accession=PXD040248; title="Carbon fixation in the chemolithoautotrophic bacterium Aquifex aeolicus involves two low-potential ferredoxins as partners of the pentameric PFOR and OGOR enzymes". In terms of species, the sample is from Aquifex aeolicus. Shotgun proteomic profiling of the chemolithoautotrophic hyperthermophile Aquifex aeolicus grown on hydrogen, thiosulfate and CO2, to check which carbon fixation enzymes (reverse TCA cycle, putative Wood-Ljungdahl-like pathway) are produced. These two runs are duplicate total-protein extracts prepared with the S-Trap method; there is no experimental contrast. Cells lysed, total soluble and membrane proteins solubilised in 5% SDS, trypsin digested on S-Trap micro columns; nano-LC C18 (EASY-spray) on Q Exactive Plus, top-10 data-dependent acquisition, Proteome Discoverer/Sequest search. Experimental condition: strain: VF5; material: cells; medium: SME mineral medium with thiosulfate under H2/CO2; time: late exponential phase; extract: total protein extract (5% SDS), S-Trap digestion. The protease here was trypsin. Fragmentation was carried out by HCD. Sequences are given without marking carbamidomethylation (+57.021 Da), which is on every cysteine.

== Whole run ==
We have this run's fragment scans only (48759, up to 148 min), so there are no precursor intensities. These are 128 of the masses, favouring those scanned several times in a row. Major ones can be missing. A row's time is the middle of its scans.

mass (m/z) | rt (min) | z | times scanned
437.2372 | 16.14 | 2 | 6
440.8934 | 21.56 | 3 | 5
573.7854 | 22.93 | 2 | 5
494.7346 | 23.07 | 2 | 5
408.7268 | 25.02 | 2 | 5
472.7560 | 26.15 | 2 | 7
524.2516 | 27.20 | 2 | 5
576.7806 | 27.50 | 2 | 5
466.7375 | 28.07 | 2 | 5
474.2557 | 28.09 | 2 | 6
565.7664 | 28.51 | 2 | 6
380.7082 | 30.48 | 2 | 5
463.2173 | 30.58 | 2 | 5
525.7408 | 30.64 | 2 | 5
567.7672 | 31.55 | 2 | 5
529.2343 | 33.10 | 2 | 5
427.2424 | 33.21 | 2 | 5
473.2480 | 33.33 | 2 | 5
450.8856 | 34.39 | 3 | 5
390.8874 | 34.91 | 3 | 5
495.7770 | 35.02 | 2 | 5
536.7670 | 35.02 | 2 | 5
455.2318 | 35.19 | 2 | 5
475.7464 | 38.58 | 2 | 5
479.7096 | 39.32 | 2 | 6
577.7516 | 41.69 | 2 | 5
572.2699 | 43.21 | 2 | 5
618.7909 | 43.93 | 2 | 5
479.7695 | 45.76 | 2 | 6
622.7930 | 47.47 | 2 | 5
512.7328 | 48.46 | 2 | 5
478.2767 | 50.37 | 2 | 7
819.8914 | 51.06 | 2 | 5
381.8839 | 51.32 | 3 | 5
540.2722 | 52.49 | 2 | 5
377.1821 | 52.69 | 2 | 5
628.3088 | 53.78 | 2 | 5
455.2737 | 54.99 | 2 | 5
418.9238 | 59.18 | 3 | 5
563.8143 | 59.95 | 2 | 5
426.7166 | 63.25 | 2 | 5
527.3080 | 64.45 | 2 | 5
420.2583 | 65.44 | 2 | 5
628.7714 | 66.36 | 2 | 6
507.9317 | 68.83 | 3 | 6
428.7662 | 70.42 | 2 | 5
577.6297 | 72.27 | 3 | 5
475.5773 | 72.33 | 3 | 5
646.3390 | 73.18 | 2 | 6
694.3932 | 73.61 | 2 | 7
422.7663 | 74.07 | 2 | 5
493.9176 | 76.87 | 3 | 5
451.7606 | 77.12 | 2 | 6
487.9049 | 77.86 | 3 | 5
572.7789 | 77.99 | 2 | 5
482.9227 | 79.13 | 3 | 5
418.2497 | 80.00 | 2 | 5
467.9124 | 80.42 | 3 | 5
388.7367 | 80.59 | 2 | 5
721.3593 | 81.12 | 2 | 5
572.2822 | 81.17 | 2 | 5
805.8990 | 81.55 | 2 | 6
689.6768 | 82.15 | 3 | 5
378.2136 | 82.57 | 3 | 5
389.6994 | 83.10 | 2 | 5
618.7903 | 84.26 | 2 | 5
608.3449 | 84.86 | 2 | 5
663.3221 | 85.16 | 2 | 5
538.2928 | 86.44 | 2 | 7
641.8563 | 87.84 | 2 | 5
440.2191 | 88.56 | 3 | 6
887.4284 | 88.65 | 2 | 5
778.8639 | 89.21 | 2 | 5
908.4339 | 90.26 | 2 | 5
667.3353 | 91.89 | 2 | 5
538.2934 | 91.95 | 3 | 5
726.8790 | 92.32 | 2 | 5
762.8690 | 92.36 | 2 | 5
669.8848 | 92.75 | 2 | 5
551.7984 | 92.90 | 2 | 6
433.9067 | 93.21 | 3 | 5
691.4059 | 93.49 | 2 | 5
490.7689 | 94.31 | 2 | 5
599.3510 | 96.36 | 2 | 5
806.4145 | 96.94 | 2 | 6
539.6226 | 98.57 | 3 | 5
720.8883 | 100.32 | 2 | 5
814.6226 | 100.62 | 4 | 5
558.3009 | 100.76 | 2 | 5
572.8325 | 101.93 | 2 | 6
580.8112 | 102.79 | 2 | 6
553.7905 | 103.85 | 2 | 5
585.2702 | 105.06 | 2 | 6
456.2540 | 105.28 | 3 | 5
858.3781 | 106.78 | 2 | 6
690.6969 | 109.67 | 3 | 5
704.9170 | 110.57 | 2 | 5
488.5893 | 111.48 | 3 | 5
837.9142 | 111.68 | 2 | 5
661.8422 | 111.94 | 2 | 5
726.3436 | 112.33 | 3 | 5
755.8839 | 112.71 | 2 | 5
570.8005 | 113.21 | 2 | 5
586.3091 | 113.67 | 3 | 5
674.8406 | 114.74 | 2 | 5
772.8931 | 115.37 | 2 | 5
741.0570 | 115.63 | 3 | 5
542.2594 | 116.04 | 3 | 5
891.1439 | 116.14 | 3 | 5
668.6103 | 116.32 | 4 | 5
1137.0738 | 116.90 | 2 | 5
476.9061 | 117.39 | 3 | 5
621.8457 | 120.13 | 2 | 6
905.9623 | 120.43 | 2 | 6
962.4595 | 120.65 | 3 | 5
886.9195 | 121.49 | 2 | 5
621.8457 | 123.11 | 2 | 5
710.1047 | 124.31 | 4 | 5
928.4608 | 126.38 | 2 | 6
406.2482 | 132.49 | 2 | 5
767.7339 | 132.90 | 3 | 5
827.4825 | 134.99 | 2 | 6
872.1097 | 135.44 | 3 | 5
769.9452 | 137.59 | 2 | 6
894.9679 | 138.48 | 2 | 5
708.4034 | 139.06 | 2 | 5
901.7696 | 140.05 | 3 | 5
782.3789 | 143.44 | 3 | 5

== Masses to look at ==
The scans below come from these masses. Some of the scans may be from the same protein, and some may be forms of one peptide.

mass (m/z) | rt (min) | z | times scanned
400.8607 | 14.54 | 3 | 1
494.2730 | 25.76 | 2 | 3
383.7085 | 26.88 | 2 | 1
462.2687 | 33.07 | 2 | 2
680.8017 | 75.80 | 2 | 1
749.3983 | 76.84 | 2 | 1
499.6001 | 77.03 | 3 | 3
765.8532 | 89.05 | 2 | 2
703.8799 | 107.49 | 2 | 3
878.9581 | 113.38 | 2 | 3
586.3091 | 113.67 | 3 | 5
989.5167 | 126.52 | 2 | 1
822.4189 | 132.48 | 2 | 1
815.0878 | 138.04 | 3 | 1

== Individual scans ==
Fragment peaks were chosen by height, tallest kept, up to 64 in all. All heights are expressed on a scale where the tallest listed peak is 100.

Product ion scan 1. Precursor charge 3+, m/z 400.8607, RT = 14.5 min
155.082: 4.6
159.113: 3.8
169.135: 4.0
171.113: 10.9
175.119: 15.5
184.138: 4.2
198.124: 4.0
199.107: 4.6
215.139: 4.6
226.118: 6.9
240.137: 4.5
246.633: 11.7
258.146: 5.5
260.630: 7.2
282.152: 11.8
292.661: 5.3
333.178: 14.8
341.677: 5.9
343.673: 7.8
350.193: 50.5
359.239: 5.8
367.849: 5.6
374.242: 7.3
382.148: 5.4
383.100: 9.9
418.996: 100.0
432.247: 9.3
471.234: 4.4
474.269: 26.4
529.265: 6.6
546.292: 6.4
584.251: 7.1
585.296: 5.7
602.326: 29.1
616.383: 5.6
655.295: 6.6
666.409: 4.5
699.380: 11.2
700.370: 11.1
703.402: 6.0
Possible identities:
1. GLHEM(ox)ANVGEK [very likely, 90%]
Fragment ions: 171.113 b2+, 258.146 y2-H2O+, 333.178 y3+, 432.247 y4+, 529.265 y5-NH3+, 546.292 y5+, 584.251 b5+, 655.295 b6+

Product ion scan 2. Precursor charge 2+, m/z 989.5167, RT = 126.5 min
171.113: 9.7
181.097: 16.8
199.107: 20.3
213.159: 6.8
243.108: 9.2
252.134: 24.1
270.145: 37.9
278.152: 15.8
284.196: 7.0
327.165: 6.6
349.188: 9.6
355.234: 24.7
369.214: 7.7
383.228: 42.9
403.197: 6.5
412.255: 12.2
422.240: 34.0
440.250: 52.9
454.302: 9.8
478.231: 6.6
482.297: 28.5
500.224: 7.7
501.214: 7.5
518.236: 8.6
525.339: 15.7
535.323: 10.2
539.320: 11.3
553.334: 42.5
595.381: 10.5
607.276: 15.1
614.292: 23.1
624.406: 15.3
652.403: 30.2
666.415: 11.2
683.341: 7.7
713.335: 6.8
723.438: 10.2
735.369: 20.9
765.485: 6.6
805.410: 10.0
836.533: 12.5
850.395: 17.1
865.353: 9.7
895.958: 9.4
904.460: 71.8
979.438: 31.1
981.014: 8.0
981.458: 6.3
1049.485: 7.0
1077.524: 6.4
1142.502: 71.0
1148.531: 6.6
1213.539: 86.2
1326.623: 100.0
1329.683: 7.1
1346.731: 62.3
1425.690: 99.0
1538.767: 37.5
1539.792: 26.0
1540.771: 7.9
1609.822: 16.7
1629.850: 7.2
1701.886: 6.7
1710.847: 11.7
Possible identities:
1. GLPTAIVLAYEDKEEAMK [near certain, 99%]
Fragment ions: 171.113 b2+, 181.097 PT-H2O internal, 199.107 PT internal, 213.159 IV internal, 252.134 PTA-H2O internal, 270.145 PTA internal, 278.152 y2+, 284.196 AIV internal, 349.188 y3+, 369.214 b4+, 383.228 LPTA internal, 412.255 a5+, 422.240 b5-H2O+, 440.250 b5+, 478.231 y4+, 482.297 PTAIV internal, 525.339 a6+, 535.323 b6-H2O+, 553.334 b6+, 595.381 PTAIVL internal, 607.276 y5+, 624.406 a7+, 652.403 b7+, 735.369 y6+, 765.485 b8+, 805.410 y14++, 850.395 y7+, 904.460 y16++, 979.438 y8+, 1142.502 y9+, 1213.539 y10+, 1326.623 y11+, 1425.690 y12+, 1538.767 y13+, 1609.822 y14+, 1710.847 y15+

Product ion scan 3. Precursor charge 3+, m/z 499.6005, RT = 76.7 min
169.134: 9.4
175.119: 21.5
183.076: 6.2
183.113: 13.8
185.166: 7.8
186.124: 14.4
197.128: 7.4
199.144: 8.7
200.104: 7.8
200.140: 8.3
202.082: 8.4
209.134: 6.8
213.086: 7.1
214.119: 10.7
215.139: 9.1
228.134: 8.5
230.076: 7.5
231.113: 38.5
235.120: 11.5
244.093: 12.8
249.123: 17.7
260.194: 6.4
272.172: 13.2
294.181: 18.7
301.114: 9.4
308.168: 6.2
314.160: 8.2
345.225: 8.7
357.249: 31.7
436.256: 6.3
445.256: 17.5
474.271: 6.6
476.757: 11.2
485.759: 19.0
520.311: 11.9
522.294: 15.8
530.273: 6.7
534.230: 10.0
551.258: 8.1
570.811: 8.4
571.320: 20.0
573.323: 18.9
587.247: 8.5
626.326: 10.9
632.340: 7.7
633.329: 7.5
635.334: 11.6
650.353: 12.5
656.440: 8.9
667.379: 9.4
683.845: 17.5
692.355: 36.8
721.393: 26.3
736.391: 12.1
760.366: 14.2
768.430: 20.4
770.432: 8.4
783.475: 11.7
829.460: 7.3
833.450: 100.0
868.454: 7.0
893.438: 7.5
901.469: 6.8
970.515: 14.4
Possible identities:
1. INEGIHPYVEGIR [near certain, 99%]
Fragment ions: 175.119 y1+, 200.140 a2+, 228.134 b2+, 301.114 NEG internal, 345.225 y3+, 474.271 y4+, 476.757 y8-H2O++, 485.759 y8++, 570.811 y10++, 626.326 y11-H2O++, 635.334 y11++, 683.845 y12-NH3++, 692.355 y12++, 833.450 y7+, 970.515 y8+
Further peaks fit a co-eluting peptide: EFAQEVFK, 2+, precursor 499.25. Ions: 294.181 y2+, 522.294 y4+, 650.353 y5+, 721.393 y6+, 868.454 y7+

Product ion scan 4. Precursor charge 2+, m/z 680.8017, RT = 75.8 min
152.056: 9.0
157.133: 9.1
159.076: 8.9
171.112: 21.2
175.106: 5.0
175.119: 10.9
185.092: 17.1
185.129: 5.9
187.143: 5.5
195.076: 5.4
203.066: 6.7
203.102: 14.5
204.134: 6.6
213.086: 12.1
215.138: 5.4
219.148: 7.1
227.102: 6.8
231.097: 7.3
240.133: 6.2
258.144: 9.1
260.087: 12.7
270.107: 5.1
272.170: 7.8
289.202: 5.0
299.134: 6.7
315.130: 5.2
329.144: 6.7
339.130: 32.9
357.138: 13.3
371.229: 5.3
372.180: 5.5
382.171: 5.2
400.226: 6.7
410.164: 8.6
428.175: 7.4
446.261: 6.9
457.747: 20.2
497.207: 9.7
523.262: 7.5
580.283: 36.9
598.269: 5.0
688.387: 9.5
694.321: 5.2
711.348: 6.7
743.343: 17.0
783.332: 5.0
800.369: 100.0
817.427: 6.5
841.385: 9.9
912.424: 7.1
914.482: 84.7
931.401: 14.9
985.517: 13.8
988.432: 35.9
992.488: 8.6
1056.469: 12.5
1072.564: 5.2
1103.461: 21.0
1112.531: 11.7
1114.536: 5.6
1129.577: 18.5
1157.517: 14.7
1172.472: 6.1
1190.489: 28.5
Possible identities:
1. GLSDGMGYGYNAR [near certain, 99%]
Fragment ions: 171.112 b2+, 175.119 y1+, 240.133 b3-H2O+, 258.144 b3+, 260.087 SDG internal, 372.180 y6++, 523.262 y4+, 580.283 y5+, 743.343 y6+, 783.332 y7-NH3+, 800.369 y7+, 931.401 y8+, 988.432 y9+, 1103.461 y10+, 1172.472 y11-H2O+, 1190.489 y11+

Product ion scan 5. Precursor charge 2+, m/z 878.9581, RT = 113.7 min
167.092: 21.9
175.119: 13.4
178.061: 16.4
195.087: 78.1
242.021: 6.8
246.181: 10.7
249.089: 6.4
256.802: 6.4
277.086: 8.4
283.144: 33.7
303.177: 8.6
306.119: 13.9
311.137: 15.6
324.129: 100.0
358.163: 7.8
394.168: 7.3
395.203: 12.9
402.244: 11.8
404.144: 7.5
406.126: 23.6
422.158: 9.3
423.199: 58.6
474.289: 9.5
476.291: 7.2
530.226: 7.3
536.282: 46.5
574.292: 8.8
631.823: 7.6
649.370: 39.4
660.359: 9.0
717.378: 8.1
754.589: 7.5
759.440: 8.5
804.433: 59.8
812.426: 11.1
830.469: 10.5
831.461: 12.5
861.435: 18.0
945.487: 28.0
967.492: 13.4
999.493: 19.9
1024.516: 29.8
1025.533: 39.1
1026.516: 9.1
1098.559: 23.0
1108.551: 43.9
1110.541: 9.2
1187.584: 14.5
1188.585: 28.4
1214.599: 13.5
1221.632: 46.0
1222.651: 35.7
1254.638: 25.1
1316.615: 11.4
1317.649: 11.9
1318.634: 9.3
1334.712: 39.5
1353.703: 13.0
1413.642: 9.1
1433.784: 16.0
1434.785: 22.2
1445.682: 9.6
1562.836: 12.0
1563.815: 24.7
Possible identities:
1. GHEVLLYDINEEVVK [near certain, 99%]
Fragment ions: 167.092 a2+, 195.087 b2+, 246.181 y2+, 306.119 b3-H2O+, 324.129 b3+, 358.163 EEV internal, 395.203 a4+, 423.199 b4+, 474.289 y4+, 536.282 b5+, 649.370 b6+, 717.378 y6+, 812.426 b7+, 830.469 y7+, 945.487 y8+, 1108.551 y9+, 1221.632 y10+, 1334.712 y11+, 1433.784 y12+, 1434.785 y12+ iso1, 1562.836 y13+
Further peaks fit a co-eluting peptide: FYEEYGYPYNAAIR, 2+, precursor 878.40. Ions: 175.119 y1+, 311.137 b2+, 804.433 y7+, 967.492 y8+, 1024.516 y9+, 1187.584 y10+

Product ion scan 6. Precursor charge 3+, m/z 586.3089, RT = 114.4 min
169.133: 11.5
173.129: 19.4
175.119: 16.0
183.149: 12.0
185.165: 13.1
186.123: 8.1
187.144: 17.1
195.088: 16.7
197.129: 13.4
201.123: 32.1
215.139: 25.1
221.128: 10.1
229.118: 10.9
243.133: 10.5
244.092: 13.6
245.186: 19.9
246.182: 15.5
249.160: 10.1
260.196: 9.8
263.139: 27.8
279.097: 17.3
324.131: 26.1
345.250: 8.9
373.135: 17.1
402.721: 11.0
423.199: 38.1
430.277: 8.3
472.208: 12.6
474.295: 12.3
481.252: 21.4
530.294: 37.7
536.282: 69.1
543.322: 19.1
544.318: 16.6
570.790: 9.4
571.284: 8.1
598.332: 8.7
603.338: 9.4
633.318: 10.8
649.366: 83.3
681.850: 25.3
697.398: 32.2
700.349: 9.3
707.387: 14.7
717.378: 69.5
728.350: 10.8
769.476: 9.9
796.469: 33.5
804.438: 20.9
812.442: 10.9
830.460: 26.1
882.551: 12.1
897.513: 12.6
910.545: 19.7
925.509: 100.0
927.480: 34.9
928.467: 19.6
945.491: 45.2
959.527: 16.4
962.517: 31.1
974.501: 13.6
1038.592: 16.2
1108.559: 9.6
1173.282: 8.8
Same neutral mass as scan 5, in a different charge state. The peaks in common include scan 5's b6+, b7+, y2+, y4+, y6+, y7+, y8+ and y9+.
Possible identities:
1. GHEVLLYDINEEVVK [near certain, 99%]
Fragment ions: 173.129 y3++, 195.088 b2+, 246.182 y2+, 324.131 b3+, 345.250 y3+, 373.135 NEE internal, 423.199 b4+, 472.208 DINE internal, 474.295 y4+, 536.282 b5+, 603.338 y5+, 633.318 b11-H2O++, 649.366 b6+, 700.349 y6-NH3+, 717.378 y6+, 812.442 b7+, 830.460 y7+, 927.480 y8-H2O+, 928.467 y8-NH3+, 945.491 y8+, 1108.559 y9+

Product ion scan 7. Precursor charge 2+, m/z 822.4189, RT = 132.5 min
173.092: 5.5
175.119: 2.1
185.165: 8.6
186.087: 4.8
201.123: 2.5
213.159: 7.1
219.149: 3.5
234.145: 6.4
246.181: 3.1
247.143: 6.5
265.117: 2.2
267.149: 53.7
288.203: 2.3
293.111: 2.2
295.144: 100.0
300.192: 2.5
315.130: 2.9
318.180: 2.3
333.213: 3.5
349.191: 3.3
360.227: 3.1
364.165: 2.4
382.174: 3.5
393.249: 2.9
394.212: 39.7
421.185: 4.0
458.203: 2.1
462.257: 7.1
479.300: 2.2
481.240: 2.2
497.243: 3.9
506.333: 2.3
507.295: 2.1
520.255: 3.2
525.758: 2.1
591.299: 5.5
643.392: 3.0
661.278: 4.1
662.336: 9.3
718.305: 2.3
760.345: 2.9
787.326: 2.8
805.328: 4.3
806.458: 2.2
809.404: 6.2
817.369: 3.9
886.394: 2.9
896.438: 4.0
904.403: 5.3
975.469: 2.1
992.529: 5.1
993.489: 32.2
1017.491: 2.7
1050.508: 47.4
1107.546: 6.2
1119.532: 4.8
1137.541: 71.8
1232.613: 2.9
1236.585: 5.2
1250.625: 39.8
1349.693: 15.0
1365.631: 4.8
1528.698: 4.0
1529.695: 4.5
Possible identities:
1. FFVLSGPSFAEEVSK [near certain, 99%]
Fragment ions: 185.165 VL-CO internal, 201.123 LS internal, 213.159 VL internal, 219.149 FV-CO internal, 234.145 y2+, 247.143 FV internal, 267.149 a2+, 295.144 b2+, 300.192 VLS internal, 333.213 y3+, 360.227 FVL internal, 394.212 b3+, 462.257 y4+, 479.300 a4+, 497.243 y9++, 507.295 b4+, 525.758 y10++, 591.299 y5+, 661.278 PSFAEE internal, 662.336 y6+, 809.404 y7+, 896.438 y8+, 975.469 y9-H2O+, 993.489 y9+, 1050.508 y10+, 1119.532 y11-H2O+, 1137.541 y11+, 1232.613 y12-H2O+, 1250.625 y12+, 1349.693 y13+

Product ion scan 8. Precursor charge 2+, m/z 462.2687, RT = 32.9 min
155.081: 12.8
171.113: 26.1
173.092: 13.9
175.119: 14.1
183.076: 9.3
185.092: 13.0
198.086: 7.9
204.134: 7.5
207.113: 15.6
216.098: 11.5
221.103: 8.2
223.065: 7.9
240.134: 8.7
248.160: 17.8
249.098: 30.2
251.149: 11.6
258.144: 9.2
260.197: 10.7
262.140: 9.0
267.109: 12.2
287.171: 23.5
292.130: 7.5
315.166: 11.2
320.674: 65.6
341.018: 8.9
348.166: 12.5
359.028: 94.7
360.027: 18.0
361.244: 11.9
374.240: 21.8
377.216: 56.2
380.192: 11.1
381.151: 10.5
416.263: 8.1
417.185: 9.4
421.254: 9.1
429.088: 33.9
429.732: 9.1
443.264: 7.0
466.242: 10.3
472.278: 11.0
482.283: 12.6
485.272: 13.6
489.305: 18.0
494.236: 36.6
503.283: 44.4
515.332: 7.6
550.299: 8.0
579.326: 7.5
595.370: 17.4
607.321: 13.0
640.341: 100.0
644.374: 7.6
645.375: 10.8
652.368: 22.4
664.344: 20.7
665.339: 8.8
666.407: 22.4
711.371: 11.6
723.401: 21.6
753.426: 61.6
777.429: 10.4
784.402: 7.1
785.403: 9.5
Possible identities:
1. GIIHENLK [near certain, 99%]
Fragment ions: 171.113 b2+, 260.197 y2+, 320.674 y5++, 374.240 y3+, 377.216 y6++, 380.192 IHE internal, 381.151 HEN internal, 421.254 b4+, 485.272 y4-H2O+, 494.236 IHEN internal, 503.283 y4+, 550.299 b5+, 640.341 y5+, 664.344 b6+, 753.426 y6+, 777.429 b7+
Further peaks fit a co-eluting peptide: GSIAIAHVR, 2+, precursor 462.27. Ions: 175.119 y1+, 258.144 b3+, 482.283 y4+, 595.370 y5+, 666.407 y6+

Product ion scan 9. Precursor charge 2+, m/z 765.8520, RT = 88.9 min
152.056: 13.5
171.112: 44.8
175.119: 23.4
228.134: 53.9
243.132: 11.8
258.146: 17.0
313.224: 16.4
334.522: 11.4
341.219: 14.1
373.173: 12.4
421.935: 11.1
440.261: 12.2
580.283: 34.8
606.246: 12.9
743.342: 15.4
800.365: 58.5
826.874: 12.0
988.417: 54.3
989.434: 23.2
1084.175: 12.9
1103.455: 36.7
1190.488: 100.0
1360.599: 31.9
Against scan 4, this peptide measures about 170.10 Da heavier. Recurring here: scan 4's y1+, y5+, y6+, y7+, y9+, y10+ and y11+. Moved by the same mass: scan 4's b2+ to 341.219 (b4+ here).
Possible identities:
1. AVGLSDGMGYGYNAR [near certain, 99%]
Fragment ions: 171.112 b2+, 175.119 y1+, 228.134 b3+, 258.146 GLS internal, 313.224 a4+, 341.219 b4+, 373.173 GLSD internal, 580.283 y5+, 743.342 y6+, 800.365 y7+, 988.417 y9+, 1103.455 y10+, 1190.488 y11+, 1360.599 y13+

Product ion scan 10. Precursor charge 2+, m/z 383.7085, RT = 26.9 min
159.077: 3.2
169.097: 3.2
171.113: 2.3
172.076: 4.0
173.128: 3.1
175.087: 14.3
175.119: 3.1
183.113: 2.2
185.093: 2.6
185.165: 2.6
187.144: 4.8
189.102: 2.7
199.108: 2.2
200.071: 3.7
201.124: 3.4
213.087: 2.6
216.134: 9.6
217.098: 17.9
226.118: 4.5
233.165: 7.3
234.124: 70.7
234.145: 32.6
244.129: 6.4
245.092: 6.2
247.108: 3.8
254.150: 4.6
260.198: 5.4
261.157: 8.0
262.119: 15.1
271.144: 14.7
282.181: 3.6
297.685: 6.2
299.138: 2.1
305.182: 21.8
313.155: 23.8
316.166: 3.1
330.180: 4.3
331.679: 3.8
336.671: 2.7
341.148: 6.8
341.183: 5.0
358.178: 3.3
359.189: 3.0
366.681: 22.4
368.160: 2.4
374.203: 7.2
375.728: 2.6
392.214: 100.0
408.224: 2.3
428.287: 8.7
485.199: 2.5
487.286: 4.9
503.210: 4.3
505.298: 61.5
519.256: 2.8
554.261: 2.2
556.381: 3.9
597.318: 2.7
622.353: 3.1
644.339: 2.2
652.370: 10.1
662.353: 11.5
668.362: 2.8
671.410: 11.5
Possible identities:
1. NFISASK [near certain, 99%]
Fragment ions: 159.077 SA internal, 173.128 IS-CO internal, 183.113 IS-H2O internal, 201.124 IS internal, 216.134 y2-H2O+, 234.124 a2+, 234.145 y2+, 245.092 b2-NH3+, 262.119 b2+, 305.182 y3+, 358.178 b3-NH3+, 374.203 y4-H2O+, 392.214 y4+, 487.286 y5-H2O+, 505.298 y5+, 652.370 y6+

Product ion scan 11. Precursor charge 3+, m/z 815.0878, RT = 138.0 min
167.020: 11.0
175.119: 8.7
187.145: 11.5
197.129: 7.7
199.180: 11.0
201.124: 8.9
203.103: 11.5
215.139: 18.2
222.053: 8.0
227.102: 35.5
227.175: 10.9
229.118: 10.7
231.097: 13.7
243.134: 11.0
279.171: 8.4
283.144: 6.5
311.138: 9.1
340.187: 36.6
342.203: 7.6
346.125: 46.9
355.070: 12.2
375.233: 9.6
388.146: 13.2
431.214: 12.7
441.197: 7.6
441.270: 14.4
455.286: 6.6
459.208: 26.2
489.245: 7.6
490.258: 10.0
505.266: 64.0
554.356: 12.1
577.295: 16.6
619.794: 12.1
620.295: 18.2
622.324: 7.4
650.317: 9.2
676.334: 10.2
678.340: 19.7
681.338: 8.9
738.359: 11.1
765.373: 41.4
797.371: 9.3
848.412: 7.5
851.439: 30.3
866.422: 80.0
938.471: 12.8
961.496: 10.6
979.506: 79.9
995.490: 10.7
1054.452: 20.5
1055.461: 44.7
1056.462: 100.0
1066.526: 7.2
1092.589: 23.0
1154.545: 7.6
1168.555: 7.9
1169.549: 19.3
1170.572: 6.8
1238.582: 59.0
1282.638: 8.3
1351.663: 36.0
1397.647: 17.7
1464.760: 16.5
Possible identities:
1. RETFFGLSGAGDLILTSTSDLSR [near certain, 99%]
Fragment ions: 175.119 y1+, 187.145 LT-CO internal, 197.129 LT-H2O internal, 199.180 LI-CO internal, 201.124 LS internal, 203.103 ET-CO internal, 215.139 LT internal, 227.175 LI internal, 229.118 DL internal, 231.097 ET internal, 342.203 DLI internal, 375.233 y3+, 455.286 DLIL internal, 489.245 b9-H2O++, 490.258 y4+, 577.295 y5+, 619.794 b12++, 620.295 b12++ iso1, 676.334 b13++, 678.340 y6+, 681.338 b5+, 738.359 b6+, 765.373 y7+, 848.412 y8-H2O+, 851.439 b7+, 866.422 y8+, 938.471 b8+, 961.496 y9-H2O+, 979.506 y9+, 995.490 b9+, 1066.526 b10+, 1092.589 y10+, 1238.582 b12+, 1351.663 b13+, 1464.760 b14+

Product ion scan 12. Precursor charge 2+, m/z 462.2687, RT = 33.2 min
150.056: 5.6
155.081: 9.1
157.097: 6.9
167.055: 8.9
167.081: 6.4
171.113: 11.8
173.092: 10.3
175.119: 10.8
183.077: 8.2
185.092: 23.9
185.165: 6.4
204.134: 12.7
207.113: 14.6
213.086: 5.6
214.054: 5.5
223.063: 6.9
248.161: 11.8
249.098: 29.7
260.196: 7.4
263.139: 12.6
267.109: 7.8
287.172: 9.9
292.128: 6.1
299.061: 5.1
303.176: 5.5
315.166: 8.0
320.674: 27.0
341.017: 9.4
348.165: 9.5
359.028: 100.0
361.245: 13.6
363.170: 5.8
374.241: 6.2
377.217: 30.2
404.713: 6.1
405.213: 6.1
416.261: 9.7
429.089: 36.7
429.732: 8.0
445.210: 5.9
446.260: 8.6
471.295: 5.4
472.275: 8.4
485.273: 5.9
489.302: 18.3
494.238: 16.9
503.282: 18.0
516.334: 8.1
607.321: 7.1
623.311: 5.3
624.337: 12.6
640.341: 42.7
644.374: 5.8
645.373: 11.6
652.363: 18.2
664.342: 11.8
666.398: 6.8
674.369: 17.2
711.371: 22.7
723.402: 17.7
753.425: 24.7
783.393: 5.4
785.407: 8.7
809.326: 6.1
The same precursor as scan 8 and at about the same time. Shared peaks include scan 8's b6+, y2+, y3+, y4+, y5+, y5++, y6+ and y6++.
Possible identities:
1. GIIHENLK [near certain, 99%]
Fragment ions: 171.113 b2+, 260.196 y2+, 320.674 y5++, 374.241 y3+, 377.217 y6++, 485.273 y4-H2O+, 494.238 IHEN internal, 503.282 y4+, 623.311 y5-NH3+, 640.341 y5+, 664.342 b6+, 753.425 y6+

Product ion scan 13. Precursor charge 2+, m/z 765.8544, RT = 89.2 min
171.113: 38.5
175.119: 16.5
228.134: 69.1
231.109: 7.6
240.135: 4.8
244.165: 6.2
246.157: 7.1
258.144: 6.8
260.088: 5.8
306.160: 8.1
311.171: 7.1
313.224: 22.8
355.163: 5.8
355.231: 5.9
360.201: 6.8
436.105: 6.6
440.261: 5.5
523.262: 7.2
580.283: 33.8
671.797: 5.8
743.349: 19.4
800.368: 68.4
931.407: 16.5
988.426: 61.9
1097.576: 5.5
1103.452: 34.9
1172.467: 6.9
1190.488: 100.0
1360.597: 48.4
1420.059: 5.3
Same precursor as scan 9 and at about the same time. The peaks in common include scan 9's y1+, y5+, y6+, y7+, y9+, y10+, y11+ and y13+.
Possible identities:
1. AVGLSDGMGYGYNAR [near certain, 99%]
Fragment ions: 171.113 b2+, 175.119 y1+, 228.134 b3+, 240.135 GLS-H2O internal, 246.157 y2+, 258.144 GLS internal, 260.088 SDG internal, 360.201 y3+, 523.262 y4+, 580.283 y5+, 671.797 y13-H2O++, 743.349 y6+, 800.368 y7+, 931.407 y8+, 988.426 y9+, 1103.452 y10+, 1172.467 y11-H2O+, 1190.488 y11+, 1360.597 y13+

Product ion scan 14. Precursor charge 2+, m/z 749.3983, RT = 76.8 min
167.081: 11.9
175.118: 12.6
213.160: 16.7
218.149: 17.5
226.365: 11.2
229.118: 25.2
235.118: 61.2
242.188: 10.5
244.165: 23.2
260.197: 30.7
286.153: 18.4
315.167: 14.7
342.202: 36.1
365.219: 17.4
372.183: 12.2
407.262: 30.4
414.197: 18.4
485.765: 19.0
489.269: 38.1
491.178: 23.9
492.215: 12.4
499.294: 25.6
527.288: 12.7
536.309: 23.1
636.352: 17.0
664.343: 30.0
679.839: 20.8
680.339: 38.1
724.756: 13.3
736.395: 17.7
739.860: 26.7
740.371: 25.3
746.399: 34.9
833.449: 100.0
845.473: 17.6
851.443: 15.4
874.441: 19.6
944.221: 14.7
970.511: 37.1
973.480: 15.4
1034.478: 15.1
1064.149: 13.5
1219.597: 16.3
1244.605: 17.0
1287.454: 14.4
Possible identities:
1. INEGIHPYVEGIR as its M+1 isotope [likely, 75%]
Fragment ions: 175.118 y1+, 414.197 b4+, 485.765 y8++, 527.288 b5+, 664.343 b6+, 736.395 y6+, 740.371 precursor-NH3++, 833.449 y7+, 970.511 y8+

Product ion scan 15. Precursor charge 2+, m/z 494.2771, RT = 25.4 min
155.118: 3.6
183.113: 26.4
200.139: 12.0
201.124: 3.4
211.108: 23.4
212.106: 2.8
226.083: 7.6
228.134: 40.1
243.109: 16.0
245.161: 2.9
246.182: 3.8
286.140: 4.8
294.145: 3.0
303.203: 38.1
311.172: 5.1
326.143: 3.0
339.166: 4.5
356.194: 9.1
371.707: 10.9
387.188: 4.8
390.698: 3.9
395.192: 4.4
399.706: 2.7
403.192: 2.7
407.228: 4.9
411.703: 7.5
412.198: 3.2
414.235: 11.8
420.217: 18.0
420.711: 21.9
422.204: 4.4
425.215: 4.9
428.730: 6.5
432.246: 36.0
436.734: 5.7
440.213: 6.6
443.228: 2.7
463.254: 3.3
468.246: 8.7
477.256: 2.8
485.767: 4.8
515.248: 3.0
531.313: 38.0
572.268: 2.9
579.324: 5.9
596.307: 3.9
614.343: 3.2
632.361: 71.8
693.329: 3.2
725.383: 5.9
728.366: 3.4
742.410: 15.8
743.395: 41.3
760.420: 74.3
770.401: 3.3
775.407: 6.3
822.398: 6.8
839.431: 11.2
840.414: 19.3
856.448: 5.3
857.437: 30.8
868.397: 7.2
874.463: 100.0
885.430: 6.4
Possible identities:
1. INQTVEGVK [near certain, 99%]
Fragment ions: 183.113 TV-H2O internal, 200.139 a2+, 201.124 TV internal, 211.108 b2-NH3+, 228.134 b2+, 243.109 NQ internal, 246.182 y2+, 286.140 VEG internal, 303.203 y3+, 339.166 b3-NH3+, 356.194 b3+, 371.707 y7-H2O++, 387.188 TVEG internal, 414.235 y4-H2O+, 428.730 y8-H2O++, 432.246 y4+, 440.213 b4-NH3+, 443.228 NQTV internal, 485.767 precursor-NH3++, 531.313 y5+, 632.361 y6+, 742.410 y7-H2O+, 743.395 y7-NH3+, 760.420 y7+, 856.448 y8-H2O+, 857.437 y8-NH3+, 874.463 y8+

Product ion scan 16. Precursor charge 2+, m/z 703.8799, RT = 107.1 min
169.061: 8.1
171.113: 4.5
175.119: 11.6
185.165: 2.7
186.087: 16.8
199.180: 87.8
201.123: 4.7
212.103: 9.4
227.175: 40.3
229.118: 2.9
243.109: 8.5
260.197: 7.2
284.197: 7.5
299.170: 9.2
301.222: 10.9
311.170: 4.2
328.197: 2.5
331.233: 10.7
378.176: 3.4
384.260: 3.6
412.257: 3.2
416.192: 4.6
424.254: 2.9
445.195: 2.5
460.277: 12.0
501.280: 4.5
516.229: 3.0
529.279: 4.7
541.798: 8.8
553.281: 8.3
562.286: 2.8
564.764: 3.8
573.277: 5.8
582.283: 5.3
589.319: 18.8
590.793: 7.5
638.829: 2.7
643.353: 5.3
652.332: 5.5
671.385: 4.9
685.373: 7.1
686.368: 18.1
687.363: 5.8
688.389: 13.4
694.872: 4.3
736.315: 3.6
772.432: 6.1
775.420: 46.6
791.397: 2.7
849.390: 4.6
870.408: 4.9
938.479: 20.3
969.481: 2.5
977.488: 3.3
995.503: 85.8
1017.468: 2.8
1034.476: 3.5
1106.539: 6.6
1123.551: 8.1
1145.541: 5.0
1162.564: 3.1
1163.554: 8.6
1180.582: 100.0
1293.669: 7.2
Possible identities:
1. LLGQGYSVEEALK [near certain, 99%]
Fragment ions: 171.113 LG internal, 186.087 GQ internal, 199.180 a2+, 201.123 VE-CO internal, 227.175 b2+, 229.118 VE internal, 243.109 GQG internal, 260.197 y2+, 284.197 b3+, 299.170 LGQ internal, 331.233 y3+, 384.260 a4+, 412.257 b4+, 445.195 SVEE internal, 460.277 y4+, 553.281 y10-H2O++, 562.286 y10++, 582.283 y11-NH3++, 589.319 y5+, 590.793 y11++, 638.829 y12-NH3++, 688.389 y6+, 694.872 precursor-H2O++, 775.420 y7+, 938.479 y8+, 977.488 y9-H2O+, 995.503 y9+, 1106.539 y10-NH3+, 1123.551 y10+, 1162.564 y11-H2O+, 1163.554 y11-NH3+, 1180.582 y11+, 1293.669 y12+

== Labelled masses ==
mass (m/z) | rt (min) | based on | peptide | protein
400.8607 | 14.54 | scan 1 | GLHEM(ox)ANVGEK | gpsA
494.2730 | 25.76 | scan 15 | INQTVEGVK | gpsA
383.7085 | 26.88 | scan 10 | NFISASK | gpsA
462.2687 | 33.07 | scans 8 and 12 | GIIHENLK | gpsA
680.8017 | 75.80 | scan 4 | GLSDGMGYGYNAR | gpsA
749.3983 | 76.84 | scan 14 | INEGIHPYVEGIR as its M+1 isotope (uncertain) | gpsA, if the peptide is right
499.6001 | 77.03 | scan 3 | INEGIHPYVEGIR | gpsA
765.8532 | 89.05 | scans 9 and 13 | AVGLSDGMGYGYNAR | gpsA
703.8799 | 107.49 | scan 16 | LLGQGYSVEEALK | gpsA
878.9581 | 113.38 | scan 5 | GHEVLLYDINEEVVK | gpsA
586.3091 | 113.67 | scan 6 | GHEVLLYDINEEVVK | gpsA
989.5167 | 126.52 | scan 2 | GLPTAIVLAYEDKEEAMK | gpsA
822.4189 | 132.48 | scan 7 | FFVLSGPSFAEEVSK | gpsA
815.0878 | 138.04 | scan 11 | RETFFGLSGAGDLILTSTSDLSR | gpsA

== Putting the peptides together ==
- Scans 1, 2, 3, 4, 5, 6, 7, 8, 9, 10, 11, 12, 13, 15 and 16: 12 peptides of Glycerol-3-phosphate dehydrogenase [NAD(P)+] (gpsA, O67555). These scans cover residues 24-38, 40-52, 93-107, 122-154, 188-202, 209-219, 224-246, 253-265 and 267-275 of its 324 residues. Scan 14 may belong here too.